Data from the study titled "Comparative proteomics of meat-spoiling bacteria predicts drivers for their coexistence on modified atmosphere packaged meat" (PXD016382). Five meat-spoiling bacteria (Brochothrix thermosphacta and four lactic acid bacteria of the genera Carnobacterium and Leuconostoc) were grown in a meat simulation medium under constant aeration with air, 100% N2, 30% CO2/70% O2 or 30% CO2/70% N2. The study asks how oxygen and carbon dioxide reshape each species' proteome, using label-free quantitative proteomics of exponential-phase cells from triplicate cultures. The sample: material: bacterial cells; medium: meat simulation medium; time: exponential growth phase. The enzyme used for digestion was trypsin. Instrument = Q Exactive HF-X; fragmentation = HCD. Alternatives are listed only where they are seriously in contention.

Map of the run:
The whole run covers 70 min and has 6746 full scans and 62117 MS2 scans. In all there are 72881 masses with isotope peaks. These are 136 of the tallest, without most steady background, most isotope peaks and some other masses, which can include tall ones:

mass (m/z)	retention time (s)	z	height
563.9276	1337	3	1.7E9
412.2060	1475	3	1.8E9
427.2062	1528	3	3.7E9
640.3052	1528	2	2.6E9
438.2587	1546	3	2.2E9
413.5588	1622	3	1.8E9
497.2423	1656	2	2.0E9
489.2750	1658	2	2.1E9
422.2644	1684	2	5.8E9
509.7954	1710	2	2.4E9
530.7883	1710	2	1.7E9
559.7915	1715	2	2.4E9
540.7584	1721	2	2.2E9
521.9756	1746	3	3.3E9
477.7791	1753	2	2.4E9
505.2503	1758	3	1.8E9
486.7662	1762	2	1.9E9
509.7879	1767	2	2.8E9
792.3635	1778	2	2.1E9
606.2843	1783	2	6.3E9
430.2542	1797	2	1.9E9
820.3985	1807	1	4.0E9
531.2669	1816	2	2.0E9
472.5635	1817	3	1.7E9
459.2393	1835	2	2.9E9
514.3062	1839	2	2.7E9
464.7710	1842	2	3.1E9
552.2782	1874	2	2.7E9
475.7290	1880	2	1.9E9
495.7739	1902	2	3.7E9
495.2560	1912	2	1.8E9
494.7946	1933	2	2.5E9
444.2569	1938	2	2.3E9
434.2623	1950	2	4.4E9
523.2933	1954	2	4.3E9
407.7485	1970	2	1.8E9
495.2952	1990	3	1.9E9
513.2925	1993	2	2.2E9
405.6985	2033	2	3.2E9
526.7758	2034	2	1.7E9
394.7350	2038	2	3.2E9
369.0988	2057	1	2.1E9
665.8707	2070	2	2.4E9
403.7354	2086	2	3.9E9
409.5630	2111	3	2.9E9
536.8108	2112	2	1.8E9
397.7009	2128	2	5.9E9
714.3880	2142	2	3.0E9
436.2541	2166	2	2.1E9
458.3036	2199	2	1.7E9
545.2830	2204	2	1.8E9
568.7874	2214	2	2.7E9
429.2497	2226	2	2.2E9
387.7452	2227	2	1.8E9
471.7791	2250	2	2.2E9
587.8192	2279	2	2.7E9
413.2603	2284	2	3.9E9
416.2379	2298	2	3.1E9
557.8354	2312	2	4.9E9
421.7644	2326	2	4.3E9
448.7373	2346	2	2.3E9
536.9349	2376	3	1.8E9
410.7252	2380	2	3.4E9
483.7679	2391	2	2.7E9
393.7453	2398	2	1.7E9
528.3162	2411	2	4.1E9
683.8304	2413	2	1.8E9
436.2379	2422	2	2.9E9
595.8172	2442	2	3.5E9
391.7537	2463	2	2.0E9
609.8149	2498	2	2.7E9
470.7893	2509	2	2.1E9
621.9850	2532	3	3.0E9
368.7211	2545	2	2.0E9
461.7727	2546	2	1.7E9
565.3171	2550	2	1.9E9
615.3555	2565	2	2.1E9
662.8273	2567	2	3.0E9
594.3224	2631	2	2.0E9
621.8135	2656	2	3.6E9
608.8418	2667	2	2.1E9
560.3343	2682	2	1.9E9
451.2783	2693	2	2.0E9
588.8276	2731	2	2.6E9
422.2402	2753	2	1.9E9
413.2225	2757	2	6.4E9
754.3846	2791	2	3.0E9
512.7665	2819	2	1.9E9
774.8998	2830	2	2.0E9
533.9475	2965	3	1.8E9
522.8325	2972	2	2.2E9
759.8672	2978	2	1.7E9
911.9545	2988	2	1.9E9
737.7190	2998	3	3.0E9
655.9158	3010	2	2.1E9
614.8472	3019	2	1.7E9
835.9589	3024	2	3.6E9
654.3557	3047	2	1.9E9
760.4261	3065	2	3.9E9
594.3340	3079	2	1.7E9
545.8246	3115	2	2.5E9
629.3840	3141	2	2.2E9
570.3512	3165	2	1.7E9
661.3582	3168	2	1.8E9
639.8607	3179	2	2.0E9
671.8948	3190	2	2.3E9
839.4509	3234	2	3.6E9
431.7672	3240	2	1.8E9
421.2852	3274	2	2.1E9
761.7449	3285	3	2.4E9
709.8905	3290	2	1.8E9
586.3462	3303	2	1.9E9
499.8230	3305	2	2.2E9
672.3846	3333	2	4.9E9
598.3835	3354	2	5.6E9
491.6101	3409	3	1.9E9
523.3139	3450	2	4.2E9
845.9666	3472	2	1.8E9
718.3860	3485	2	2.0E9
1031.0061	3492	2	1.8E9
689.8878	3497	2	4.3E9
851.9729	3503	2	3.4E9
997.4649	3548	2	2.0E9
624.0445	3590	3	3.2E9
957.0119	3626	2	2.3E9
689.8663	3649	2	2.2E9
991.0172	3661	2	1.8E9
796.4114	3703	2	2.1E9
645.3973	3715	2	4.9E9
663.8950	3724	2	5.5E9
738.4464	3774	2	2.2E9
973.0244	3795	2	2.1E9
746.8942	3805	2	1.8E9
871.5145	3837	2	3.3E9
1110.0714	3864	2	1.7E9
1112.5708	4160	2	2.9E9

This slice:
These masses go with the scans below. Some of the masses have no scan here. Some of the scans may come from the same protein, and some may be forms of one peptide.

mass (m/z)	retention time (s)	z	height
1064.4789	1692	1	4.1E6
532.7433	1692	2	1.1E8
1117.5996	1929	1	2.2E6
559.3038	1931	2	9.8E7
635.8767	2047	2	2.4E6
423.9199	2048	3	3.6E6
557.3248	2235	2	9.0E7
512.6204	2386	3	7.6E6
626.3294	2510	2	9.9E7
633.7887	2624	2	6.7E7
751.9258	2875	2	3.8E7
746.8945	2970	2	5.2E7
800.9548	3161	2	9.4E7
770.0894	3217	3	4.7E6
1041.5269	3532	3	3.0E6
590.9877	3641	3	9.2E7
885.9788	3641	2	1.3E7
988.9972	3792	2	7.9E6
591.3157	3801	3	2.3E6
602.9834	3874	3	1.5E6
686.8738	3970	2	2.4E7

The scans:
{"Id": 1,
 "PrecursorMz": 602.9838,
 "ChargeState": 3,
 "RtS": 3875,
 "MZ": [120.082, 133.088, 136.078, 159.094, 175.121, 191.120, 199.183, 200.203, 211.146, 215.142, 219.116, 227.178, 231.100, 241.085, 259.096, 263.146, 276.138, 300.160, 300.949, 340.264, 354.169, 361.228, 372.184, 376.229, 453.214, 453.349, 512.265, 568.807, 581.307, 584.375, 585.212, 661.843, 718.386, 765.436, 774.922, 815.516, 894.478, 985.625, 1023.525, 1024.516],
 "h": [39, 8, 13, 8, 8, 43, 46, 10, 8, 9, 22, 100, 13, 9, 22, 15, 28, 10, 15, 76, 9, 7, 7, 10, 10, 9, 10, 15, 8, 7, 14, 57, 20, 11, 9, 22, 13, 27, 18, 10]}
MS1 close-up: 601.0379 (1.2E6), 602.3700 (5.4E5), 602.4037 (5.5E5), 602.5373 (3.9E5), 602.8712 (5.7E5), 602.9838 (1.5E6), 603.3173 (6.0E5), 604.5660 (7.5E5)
Interpreted peaks: 175.121 (y1+) | 453.214 (y3+) | 581.307 (y4+) | 765.436 (y6+) | 894.478 (y7+) | 1023.525 (y8+) | 512.265 (y8++) | 568.807 (y9++) | 661.843 (y11++) | 718.386 (y12++) | 774.922 (y13++) | 259.096 (b2+) | 372.184 (b3+) | 241.085 (b2-H2O+) | 354.169 (b3-H2O+) | 231.100 (a2+) | 300.160 (internal IDA) | 136.078 (Imm-Y)
Match: EELIDAIEEALKYDR (confidence 99%)
Source protein: D-alanine--D-alanine ligase (ddl, A0A5F0MGW6)

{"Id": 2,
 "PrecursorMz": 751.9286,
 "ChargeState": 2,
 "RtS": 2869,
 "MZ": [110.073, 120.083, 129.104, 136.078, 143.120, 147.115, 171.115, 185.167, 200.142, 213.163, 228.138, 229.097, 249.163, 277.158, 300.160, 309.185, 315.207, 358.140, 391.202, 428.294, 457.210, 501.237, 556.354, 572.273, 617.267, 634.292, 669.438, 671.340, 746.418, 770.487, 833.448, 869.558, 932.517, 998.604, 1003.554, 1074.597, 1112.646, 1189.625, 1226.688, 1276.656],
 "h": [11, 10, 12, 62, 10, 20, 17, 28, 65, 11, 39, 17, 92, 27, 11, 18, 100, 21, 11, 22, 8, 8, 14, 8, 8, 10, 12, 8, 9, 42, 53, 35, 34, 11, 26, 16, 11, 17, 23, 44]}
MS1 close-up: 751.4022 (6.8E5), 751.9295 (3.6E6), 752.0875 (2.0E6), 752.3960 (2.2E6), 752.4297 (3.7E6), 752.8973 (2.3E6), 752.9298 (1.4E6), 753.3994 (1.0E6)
Interpreted peaks: 147.115 (y1+) | 315.207 (y3+) | 428.294 (y4+) | 556.354 (y5+) | 669.438 (y6+) | 770.487 (y7+) | 869.558 (y8+) | 998.604 (y9+) | 1112.646 (y10+) | 1226.688 (y11+) | 277.158 (b2+) | 391.202 (b3+) | 634.292 (b5+) | 129.104 (y1-H2O+) | 200.142 (y2-H2O+) | 617.267 (b5-NH3+) | 249.163 (a2+) | 229.097 (internal NN) | 358.140 (internal NNE) | 457.210 (internal NNEV) | 136.078 (Imm-Y)
Match: YINNEVTLQIPAK (confidence 99%)
Source protein: D-alanine--D-alanine ligase (ddl, A0A5F0MGW6)
Probable second peptide in the scan: NLSDAAVSTVEIER (2+), giving 228.138 (b2+) | 501.237 (b5+) | 572.273 (b6+) | 671.340 (b7+) | 746.418 (y6+) | 833.448 (y7+) | 932.517 (y8+) | 1003.554 (y9+) | 1074.597 (y10+) | 1189.625 (y11+) | 1276.656 (y12+)

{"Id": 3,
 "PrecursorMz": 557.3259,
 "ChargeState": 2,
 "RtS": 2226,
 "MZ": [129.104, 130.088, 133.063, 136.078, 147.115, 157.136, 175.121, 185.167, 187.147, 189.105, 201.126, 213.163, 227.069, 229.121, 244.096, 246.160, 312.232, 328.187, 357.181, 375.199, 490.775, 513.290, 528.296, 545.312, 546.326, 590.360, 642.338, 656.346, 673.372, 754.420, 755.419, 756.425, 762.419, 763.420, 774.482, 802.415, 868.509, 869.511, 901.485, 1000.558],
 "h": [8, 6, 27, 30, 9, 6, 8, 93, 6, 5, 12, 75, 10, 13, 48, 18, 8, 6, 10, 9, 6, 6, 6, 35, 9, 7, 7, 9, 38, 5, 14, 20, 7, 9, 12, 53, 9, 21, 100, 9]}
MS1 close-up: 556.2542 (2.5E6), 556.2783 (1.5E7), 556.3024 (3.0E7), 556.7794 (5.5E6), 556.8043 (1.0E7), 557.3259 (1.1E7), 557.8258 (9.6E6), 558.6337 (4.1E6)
Interpreted peaks: 175.121 (y1+) | 246.160 (y2+) | 545.312 (y5+) | 673.372 (y6+) | 802.415 (y7+) | 901.485 (y8+) | 1000.558 (y9+) | 213.163 (b2+) | 312.232 (b3+) | 656.346 (y6-NH3+) | 328.187 (y6-H2O++) | 185.167 (a2+) | 201.126 (internal VE-CO) | 229.121 (internal VE) | 357.181 (internal VEQ)
Match: IVVEQGIEAR (confidence 99%)
Source protein: D-alanine--D-alanine ligase (ddl, A0A5F0MGW6)

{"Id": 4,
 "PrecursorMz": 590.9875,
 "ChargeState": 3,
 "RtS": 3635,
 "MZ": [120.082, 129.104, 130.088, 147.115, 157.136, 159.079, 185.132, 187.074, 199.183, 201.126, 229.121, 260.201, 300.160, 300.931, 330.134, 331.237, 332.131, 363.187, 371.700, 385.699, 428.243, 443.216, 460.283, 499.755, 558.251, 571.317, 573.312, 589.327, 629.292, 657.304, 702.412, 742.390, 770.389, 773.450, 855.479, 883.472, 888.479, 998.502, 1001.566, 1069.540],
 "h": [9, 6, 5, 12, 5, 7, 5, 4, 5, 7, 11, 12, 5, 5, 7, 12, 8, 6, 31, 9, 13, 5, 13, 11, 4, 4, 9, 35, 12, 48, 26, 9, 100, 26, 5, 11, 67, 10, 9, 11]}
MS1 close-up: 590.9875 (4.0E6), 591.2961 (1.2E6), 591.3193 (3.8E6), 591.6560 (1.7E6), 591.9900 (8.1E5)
Interpreted peaks: 147.115 (y1+) | 260.201 (y2+) | 331.237 (y3+) | 460.283 (y4+) | 589.327 (y5+) | 702.412 (y6+) | 773.450 (y7+) | 888.479 (y8+) | 1001.566 (y9+) | 657.304 (b6+) | 770.389 (b7+) | 385.699 (b7++) | 883.472 (b8+) | 998.502 (b9+) | 499.755 (b9++) | 1069.540 (b10+) | 129.104 (y1-H2O+) | 130.088 (y1-NH3+) | 571.317 (y5-H2O+) | 742.390 (a7+) | 855.479 (a8+) | 157.136 (internal AI-CO) | 159.079 (internal DA-CO) | 185.132 (internal AI) | 187.074 (internal DA) | 201.126 (internal ID-CO) | 229.121 (internal ID) | 300.160 (internal IDA) | 330.134 (internal EEA) | 443.216 (internal AIEE)
Match: AGNREELIDAIEEALK (confidence 99%)
Source protein: D-alanine--D-alanine ligase (ddl, A0A5F0MGW6)

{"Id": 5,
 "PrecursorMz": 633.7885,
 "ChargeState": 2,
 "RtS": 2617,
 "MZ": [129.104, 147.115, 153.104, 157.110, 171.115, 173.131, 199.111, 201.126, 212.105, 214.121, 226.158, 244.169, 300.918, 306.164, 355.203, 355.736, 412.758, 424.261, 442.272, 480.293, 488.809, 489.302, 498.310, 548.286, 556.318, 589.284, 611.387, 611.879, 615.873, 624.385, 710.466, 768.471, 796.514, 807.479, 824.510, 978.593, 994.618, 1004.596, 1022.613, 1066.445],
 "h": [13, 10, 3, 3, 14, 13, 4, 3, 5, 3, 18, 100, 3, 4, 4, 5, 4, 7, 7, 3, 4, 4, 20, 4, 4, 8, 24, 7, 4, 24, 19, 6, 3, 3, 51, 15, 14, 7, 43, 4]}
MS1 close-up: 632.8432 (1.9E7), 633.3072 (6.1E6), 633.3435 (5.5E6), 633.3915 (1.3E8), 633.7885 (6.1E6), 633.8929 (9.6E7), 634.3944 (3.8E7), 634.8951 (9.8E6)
Interpreted peaks: 147.115 (y1+) | 1066.445 (y8+) | 201.126 (b2+) | 173.131 (a2+)
Match: TVDFYDYESK (confidence 60%); else anything else (confidence 40%)
Source protein: D-alanine--D-alanine ligase (ddl, A0A5F0MGW6), if the peptide is right

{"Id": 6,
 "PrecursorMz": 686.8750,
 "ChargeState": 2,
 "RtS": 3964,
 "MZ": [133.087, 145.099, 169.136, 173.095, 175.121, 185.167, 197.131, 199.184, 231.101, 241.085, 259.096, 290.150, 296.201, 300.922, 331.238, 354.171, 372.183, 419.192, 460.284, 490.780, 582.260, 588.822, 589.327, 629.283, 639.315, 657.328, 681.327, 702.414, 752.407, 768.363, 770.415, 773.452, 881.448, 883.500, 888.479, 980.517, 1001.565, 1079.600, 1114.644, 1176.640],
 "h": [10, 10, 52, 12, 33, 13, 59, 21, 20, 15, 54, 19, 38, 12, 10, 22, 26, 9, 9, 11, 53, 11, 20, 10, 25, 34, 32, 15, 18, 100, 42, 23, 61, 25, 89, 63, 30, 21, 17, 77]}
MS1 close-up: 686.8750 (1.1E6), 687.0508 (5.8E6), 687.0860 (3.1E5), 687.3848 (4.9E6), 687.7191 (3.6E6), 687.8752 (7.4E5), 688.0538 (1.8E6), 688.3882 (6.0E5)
Relative to scan 4, this peptide measures about 398.21 Da lighter. Shared peaks include scan 4's y3+, y4+, y5+, y6+, y7+, y8+ and y9+. Moved by the same mass: scan 4's b6+ to 259.096 (b2+ here), b7+ to 372.183 (b3+ here).
Interpreted peaks: 331.238 (y3+) | 460.284 (y4+) | 589.327 (y5+) | 702.414 (y6+) | 773.452 (y7+) | 888.479 (y8+) | 1001.565 (y9+) | 1114.644 (y10+) | 259.096 (b2+) | 372.183 (b3+) | 241.085 (b2-H2O+) | 354.171 (b3-H2O+) | 231.101 (a2+)
Match: EELIDAIEEALK (confidence 99%)
Source protein: D-alanine--D-alanine ligase (ddl, A0A5F0MGW6)
Probable second peptide in the scan: TADQAGLIIPVVISVYEDR (3+), giving 173.095 (b2+) | 175.121 (y1+) | 290.150 (y2+) | 419.192 (y3+) | 582.260 (y4+) | 657.328 (b7+) | 681.327 (y5+) | 768.363 (y6+) | 770.415 (b8+) | 881.448 (y7+) | 883.500 (b9+) | 980.517 (y8+) | 1176.640 (y10+)

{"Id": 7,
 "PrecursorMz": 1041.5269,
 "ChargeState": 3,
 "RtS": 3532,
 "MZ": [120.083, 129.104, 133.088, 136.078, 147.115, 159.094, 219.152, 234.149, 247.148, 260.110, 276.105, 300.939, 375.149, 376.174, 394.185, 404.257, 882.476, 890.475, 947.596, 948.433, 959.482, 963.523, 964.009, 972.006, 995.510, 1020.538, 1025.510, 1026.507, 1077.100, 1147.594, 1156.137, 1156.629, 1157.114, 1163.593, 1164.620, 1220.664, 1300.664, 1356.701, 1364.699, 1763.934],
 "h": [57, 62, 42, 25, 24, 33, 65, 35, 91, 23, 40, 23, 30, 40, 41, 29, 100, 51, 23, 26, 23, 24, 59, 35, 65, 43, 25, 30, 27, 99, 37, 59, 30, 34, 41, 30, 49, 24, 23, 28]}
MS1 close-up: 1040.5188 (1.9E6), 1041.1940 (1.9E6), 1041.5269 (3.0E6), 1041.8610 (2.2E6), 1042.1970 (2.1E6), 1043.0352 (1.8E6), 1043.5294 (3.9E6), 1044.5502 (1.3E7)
Interpreted peaks: 147.115 (y1+) | 234.149 (y2+) | 404.257 (y4+) | 1147.594 (y12+) | 1763.934 (y17+) | 882.476 (y17++) | 964.009 (y18++) | 1077.100 (y20++) | 1156.137 (y22++) | 1300.664 (y24++) | 1364.699 (y25++) | 247.148 (b2+) | 394.185 (b3+) | 129.104 (y1-H2O+) | 376.174 (b3-H2O+) | 219.152 (a2+) | 276.105 (internal M[+15.9949]Q) | 120.083 (Imm-F) | 136.078 (Imm-Y) | 1156.629 (y22++ iso1)
Match: VFM[+15.9949]QC[+57.0215]EGTLLYPMFIKPANMGSSVGISK via the M+1 peak (confidence 90%)
Source protein: D-alanine--D-alanine ligase (ddl, A0A5F0MGW6)

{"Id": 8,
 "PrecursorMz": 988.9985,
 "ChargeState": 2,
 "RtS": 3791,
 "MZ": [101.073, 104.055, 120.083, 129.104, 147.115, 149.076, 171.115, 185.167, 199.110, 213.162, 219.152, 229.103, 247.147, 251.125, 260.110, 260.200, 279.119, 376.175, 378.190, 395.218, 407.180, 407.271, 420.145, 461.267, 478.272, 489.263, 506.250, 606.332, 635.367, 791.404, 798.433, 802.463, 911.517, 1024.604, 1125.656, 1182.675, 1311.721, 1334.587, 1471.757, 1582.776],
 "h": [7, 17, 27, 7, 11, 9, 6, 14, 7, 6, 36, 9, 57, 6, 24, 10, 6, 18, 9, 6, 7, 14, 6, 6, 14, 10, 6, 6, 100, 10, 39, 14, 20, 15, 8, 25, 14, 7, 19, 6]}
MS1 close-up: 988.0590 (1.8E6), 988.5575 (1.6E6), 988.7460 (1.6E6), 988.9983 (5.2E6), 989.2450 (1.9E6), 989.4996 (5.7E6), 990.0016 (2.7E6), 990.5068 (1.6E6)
Interpreted peaks: 147.115 (y1+) | 260.200 (y2+) | 407.271 (y3+) | 635.367 (y5+) | 798.433 (y6+) | 911.517 (y7+) | 1024.604 (y8+) | 1125.656 (y9+) | 1182.675 (y10+) | 1311.721 (y11+) | 1471.757 (y12+) | 247.147 (b2+) | 378.190 (b3+) | 506.250 (b4+) | 129.104 (y1-H2O+) | 1582.776 (y13-NH3+) | 791.404 (y13-H2O++) | 219.152 (a2+) | 229.103 (internal PM) | 251.125 (internal FM-CO) | 260.110 (internal MQ) | 279.119 (internal FM) | 376.175 (internal PMF) | 407.180 (internal FMQ) | 420.145 (internal MQC[+57.0215]) | 489.263 (internal PMFI) | 101.073 (Imm-Q) | 104.055 (Imm-M) | 120.083 (Imm-F)
Match: VFMQC[+57.0215]EGTLLYPMFIK (confidence 99%)
Source protein: D-alanine--D-alanine ligase (ddl, A0A5F0MGW6)

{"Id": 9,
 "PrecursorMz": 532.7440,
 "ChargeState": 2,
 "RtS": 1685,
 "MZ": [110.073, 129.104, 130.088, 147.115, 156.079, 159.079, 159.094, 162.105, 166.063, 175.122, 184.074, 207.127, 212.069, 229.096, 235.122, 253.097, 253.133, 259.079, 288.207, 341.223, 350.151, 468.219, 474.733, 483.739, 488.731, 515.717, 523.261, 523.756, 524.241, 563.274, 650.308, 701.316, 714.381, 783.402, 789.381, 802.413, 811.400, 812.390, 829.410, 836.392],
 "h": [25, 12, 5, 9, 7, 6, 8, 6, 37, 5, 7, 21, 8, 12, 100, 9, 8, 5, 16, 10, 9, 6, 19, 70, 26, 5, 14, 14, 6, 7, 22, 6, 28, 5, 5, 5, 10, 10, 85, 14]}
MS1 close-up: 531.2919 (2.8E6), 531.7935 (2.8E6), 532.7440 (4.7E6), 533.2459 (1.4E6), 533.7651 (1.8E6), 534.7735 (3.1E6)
Interpreted peaks: 147.115 (y1+) | 563.274 (y5+) | 650.308 (y6+) | 836.392 (y7+) | 229.096 (b2+) | 129.104 (y1-H2O+) | 130.088 (y1-NH3+) | 212.069 (b2-NH3+) | 159.094 (Imm-W)
Match: NNWSTDAEK (confidence 90%)
Source protein: D-alanine--D-alanine ligase (ddl, A0A5F0MGW6)

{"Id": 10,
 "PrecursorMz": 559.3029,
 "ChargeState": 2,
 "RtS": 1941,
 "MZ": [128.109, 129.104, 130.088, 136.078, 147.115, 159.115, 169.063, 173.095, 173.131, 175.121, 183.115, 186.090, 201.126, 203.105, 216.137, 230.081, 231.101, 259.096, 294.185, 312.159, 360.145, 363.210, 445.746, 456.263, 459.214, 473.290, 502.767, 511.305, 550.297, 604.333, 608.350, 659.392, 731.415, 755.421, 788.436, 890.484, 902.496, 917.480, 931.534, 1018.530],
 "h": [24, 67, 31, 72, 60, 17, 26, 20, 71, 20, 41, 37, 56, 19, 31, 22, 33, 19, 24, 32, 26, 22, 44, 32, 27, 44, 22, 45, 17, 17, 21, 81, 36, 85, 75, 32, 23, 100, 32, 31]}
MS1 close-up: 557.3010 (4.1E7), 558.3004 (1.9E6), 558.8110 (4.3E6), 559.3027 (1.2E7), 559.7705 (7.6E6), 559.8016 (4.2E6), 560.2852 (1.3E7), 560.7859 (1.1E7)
Interpreted peaks: 175.121 (y1+) | 473.290 (y4+) | 659.392 (y6+) | 788.436 (y7+) | 917.480 (y8+) | 1018.530 (y9+) | 201.126 (b2+) | 459.214 (b4+) | 456.263 (y4-NH3+) | 183.115 (b2-H2O+) | 312.159 (b3-H2O+) | 173.131 (a2+) | 550.297 (p-H2O++) | 186.090 (internal GQ) | 203.105 (internal TE-CO) | 231.101 (internal TE) | 259.096 (internal EE) | 360.145 (internal TEE)
Match: VTEEVSGQLR (confidence 99%)
Source protein: D-alanine--D-alanine ligase (ddl, A0A5F0MGW6)

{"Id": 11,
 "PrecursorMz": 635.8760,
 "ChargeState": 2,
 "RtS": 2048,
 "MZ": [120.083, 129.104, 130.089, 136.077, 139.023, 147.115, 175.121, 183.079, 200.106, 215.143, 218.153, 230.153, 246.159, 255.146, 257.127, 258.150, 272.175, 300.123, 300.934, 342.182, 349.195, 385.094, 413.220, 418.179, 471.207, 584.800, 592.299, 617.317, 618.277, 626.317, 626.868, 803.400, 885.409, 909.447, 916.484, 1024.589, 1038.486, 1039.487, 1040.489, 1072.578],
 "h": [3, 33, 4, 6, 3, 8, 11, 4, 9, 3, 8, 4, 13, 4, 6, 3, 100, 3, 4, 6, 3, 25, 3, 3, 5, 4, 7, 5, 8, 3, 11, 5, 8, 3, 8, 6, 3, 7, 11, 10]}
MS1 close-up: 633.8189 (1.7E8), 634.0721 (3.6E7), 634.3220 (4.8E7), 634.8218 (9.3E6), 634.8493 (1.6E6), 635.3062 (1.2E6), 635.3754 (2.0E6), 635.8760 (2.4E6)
Interpreted peaks: -
Match: no confident match

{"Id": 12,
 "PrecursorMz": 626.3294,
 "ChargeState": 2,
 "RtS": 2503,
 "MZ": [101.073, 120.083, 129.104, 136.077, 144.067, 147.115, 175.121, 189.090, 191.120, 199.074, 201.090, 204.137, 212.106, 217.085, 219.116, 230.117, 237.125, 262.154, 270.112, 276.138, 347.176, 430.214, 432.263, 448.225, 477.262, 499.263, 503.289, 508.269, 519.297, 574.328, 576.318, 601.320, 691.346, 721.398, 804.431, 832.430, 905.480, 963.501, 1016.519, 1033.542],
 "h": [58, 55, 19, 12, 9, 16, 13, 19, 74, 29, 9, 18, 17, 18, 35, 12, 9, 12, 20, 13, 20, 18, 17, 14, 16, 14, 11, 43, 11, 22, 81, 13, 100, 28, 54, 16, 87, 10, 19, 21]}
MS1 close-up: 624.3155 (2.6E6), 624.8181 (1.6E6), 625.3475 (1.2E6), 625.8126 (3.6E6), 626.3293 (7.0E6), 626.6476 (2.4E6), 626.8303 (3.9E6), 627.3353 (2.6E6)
Interpreted peaks: 175.121 (y1+) | 262.154 (y2+) | 432.263 (y4+) | 519.297 (y5+) | 576.318 (y6+) | 691.346 (y7+) | 804.431 (y8+) | 905.480 (y9+) | 1033.542 (y10+) | 219.116 (b2+) | 347.176 (b3+) | 448.225 (b4+) | 1016.519 (y10-NH3+) | 508.269 (y10-H2O++) | 430.214 (b4-H2O+) | 191.120 (a2+) | 212.106 (internal QT-H2O) | 230.117 (internal QT) | 276.138 (internal FQ) | 101.073 (Imm-Q) | 120.083 (Imm-F)
Match: AFQTLDGSGLSR (confidence 99%)
Source protein: D-alanine--D-alanine ligase (ddl, A0A5F0MGW6)
Probable second peptide in the scan: DTANQFADQLK (2+), giving 147.115 (y1+) | 217.085 (b2+) | 503.289 (y4+) | 574.328 (y5+) | 721.398 (y6+) | 963.501 (y8+)

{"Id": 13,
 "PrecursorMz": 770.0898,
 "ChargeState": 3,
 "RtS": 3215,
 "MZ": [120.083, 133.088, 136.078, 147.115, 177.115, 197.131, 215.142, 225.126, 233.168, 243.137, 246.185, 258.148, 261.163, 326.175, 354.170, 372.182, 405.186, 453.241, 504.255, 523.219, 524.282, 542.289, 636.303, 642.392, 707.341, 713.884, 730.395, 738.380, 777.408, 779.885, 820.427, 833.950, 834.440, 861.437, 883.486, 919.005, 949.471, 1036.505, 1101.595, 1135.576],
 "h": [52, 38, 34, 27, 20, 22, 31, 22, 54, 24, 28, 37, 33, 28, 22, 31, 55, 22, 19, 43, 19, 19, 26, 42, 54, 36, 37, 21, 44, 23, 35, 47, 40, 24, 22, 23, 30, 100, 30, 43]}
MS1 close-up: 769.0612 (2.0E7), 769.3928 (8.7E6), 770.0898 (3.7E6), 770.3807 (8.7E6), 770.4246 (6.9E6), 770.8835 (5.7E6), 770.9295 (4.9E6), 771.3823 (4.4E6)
Interpreted peaks: 147.115 (y1+) | 246.185 (y2+) | 642.392 (y6+) | 777.408 (y15++) | 833.950 (y16++) | 883.486 (y17++) | 919.005 (y18++) | 243.137 (b2+) | 372.182 (b3+) | 542.289 (b5+) | 225.126 (b2-H2O+) | 354.170 (b3-H2O+) | 453.241 (b4-H2O+) | 524.282 (b5-H2O+) | 215.142 (a2+)
Match: ELEVAVLGN[+0.9840]SDIHTSVPGEIVK via the M+1 peak (confidence 90%)
Source protein: D-alanine--D-alanine ligase (ddl, A0A5F0MGW6)

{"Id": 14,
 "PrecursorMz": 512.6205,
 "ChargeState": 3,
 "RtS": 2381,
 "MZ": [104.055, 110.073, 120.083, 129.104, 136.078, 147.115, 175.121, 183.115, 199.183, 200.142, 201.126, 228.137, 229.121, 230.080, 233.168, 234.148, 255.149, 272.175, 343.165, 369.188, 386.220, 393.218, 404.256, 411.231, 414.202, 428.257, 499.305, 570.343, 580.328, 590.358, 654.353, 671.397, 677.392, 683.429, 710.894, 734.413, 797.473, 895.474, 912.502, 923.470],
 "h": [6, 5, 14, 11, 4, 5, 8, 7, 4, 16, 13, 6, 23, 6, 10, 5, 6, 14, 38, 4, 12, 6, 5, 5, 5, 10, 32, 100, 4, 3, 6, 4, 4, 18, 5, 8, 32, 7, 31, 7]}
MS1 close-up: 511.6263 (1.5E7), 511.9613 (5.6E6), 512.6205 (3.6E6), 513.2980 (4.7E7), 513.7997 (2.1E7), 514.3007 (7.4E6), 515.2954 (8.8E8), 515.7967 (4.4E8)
Interpreted peaks: 147.115 (y1+) | 234.148 (y2+) | 404.256 (y4+) | 590.358 (y6+) | 677.392 (y7+) | 734.413 (y8+) | 671.397 (b6+) | 129.104 (y1-H2O+) | 233.168 (a2+) | 104.055 (Imm-M) | 120.083 (Imm-F)
Match: FIKPANMGSSVGISK (confidence 90%)
Source protein: D-alanine--D-alanine ligase (ddl, A0A5F0MGW6)

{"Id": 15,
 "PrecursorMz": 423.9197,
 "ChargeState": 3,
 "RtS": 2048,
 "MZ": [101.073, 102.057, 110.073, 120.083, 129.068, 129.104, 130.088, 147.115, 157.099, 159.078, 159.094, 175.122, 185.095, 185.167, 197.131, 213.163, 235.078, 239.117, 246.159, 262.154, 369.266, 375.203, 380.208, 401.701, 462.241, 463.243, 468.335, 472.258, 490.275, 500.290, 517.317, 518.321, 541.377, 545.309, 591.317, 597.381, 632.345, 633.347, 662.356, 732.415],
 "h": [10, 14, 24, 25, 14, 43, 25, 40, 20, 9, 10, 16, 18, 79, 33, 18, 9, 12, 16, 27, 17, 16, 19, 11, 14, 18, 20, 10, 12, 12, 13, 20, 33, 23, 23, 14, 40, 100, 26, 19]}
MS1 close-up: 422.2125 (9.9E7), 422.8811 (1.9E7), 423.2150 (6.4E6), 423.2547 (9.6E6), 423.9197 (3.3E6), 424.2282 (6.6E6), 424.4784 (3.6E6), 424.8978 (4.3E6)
Against scan 3, the neutral mass is about 156.10 Da heavier. Shared peaks include that scan's y1+, y2+ and y5+. Shifted by that mass: that scan's b2+ to 369.266 (b3+ here), b3+ to 468.335 (b4+ here).
Interpreted peaks: 175.122 (y1+) | 246.159 (y2+) | 375.203 (y3+) | 545.309 (y5+) | 369.266 (b3+) | 468.335 (b4+) | 597.381 (b5+) | 101.073 (Imm-Q) | 102.057 (Imm-E)
Match: RIVVEQGIEAR (confidence 90%)
Source protein: D-alanine--D-alanine ligase (ddl, A0A5F0MGW6)

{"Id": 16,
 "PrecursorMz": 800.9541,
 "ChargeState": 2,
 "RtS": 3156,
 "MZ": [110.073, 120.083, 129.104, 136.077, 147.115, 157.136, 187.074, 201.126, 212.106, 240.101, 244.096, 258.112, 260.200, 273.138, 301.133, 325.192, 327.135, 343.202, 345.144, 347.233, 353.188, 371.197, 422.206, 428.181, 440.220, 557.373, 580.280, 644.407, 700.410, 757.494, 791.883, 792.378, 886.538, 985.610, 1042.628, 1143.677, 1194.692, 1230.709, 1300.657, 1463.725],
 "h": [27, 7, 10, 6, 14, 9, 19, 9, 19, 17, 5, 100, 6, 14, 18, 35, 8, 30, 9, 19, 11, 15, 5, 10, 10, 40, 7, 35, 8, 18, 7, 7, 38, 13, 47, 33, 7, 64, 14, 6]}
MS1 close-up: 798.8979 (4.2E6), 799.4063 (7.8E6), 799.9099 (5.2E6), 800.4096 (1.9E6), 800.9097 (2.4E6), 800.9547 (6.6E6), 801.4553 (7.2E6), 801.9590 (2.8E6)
Interpreted peaks: 147.115 (y1+) | 260.200 (y2+) | 347.233 (y3+) | 557.373 (y5+) | 644.407 (y6+) | 757.494 (y7+) | 886.538 (y8+) | 985.610 (y9+) | 1042.628 (y10+) | 1143.677 (y11+) | 1230.709 (y12+) | 187.074 (b2+) | 258.112 (b3+) | 371.197 (b4+) | 129.104 (y1-H2O+) | 240.101 (b3-H2O+) | 353.188 (b4-H2O+) | 440.220 (b5-H2O+) | 343.202 (a4+) | 201.126 (internal IS)
Match: EGAISTGVEISPISIK (confidence 99%)
Source protein: D-alanine--D-alanine ligase (ddl, A0A5F0MGW6)

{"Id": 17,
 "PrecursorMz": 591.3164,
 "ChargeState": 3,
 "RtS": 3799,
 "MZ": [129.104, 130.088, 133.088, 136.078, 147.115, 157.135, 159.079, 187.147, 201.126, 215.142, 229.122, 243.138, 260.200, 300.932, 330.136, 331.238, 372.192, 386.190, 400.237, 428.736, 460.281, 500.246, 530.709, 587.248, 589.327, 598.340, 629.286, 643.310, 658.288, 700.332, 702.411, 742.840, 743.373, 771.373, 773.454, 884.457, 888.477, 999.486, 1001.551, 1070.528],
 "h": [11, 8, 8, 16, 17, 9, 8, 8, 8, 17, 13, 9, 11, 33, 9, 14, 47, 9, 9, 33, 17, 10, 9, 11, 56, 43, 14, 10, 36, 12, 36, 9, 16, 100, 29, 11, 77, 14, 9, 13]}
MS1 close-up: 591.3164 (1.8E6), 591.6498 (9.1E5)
Relative to scan 4, the neutral mass is about 0.99 Da heavier. Shared peaks include scan 4's y1+, y2+, y3+, y4+, y5+, y6+, y7+ and y8+. Moved by the same mass, divided by the ion's charge: scan 4's b6+ to 658.288, b7+ to 771.373, b7++ to 386.190, b8+ to 884.457, b9+ to 999.486.
Interpreted peaks: 147.115 (y1+) | 260.200 (y2+) | 331.238 (y3+) | 460.281 (y4+) | 589.327 (y5+) | 702.411 (y6+) | 773.454 (y7+) | 888.477 (y8+) | 658.288 (b6+) | 771.373 (b7+) | 386.190 (b7++) | 884.457 (b8+) | 999.486 (b9+) | 500.246 (b9++) | 1070.528 (b10+) | 129.104 (y1-H2O+) | 130.088 (y1-NH3+) | 743.373 (a7+) | 201.126 (internal ID-CO) | 215.142 (internal EL-CO) | 229.122 (internal ID) | 243.138 (internal EL) | 330.136 (internal EEA)
Match: AGN[+0.9840]REELIDAIEEALK (confidence 90%)
Source protein: D-alanine--D-alanine ligase (ddl, A0A5F0MGW6)

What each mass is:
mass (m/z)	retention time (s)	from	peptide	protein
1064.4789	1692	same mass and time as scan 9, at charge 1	NNWSTDAEK	ddl
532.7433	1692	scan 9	NNWSTDAEK	ddl
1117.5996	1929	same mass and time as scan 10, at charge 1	VTEEVSGQLR	ddl
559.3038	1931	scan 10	VTEEVSGQLR	ddl
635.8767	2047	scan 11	no label	-
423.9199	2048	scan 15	RIVVEQGIEAR	ddl
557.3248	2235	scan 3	IVVEQGIEAR	ddl
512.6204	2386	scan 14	FIKPANMGSSVGISK	ddl
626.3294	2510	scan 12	AFQTLDGSGLSR	ddl
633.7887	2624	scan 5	TVDFYDYESK (uncertain)	ddl, if the peptide is right
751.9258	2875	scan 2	YINNEVTLQIPAK	ddl
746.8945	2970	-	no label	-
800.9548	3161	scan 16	EGAISTGVEISPISIK	ddl
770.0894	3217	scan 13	ELEVAVLGN[+0.9840]SDIHTSVPGEIVK via the M+1 peak	ddl
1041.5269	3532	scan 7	VFM[+15.9949]QC[+57.0215]EGTLLYPMFIKPANMGSSVGISK via the M+1 peak	ddl
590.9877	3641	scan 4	AGNREELIDAIEEALK	ddl
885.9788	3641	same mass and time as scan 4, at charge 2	AGNREELIDAIEEALK	ddl
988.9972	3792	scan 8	VFMQC[+57.0215]EGTLLYPMFIK	ddl
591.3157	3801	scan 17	AGN[+0.9840]REELIDAIEEALK	ddl
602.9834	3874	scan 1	EELIDAIEEALKYDR	ddl
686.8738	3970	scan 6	EELIDAIEEALK	ddl

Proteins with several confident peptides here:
- Scans 1, 2, 3, 4, 6, 7, 8, 9, 10, 12, 13, 14, 15, 16 and 17: 14 peptides of D-alanine--D-alanine ligase (ddl, A0A5F0MGW6). These scans cover residues 76-91, 159-247, 258-280 and 286-297 of its 363 residues. Scan 5 may belong here too.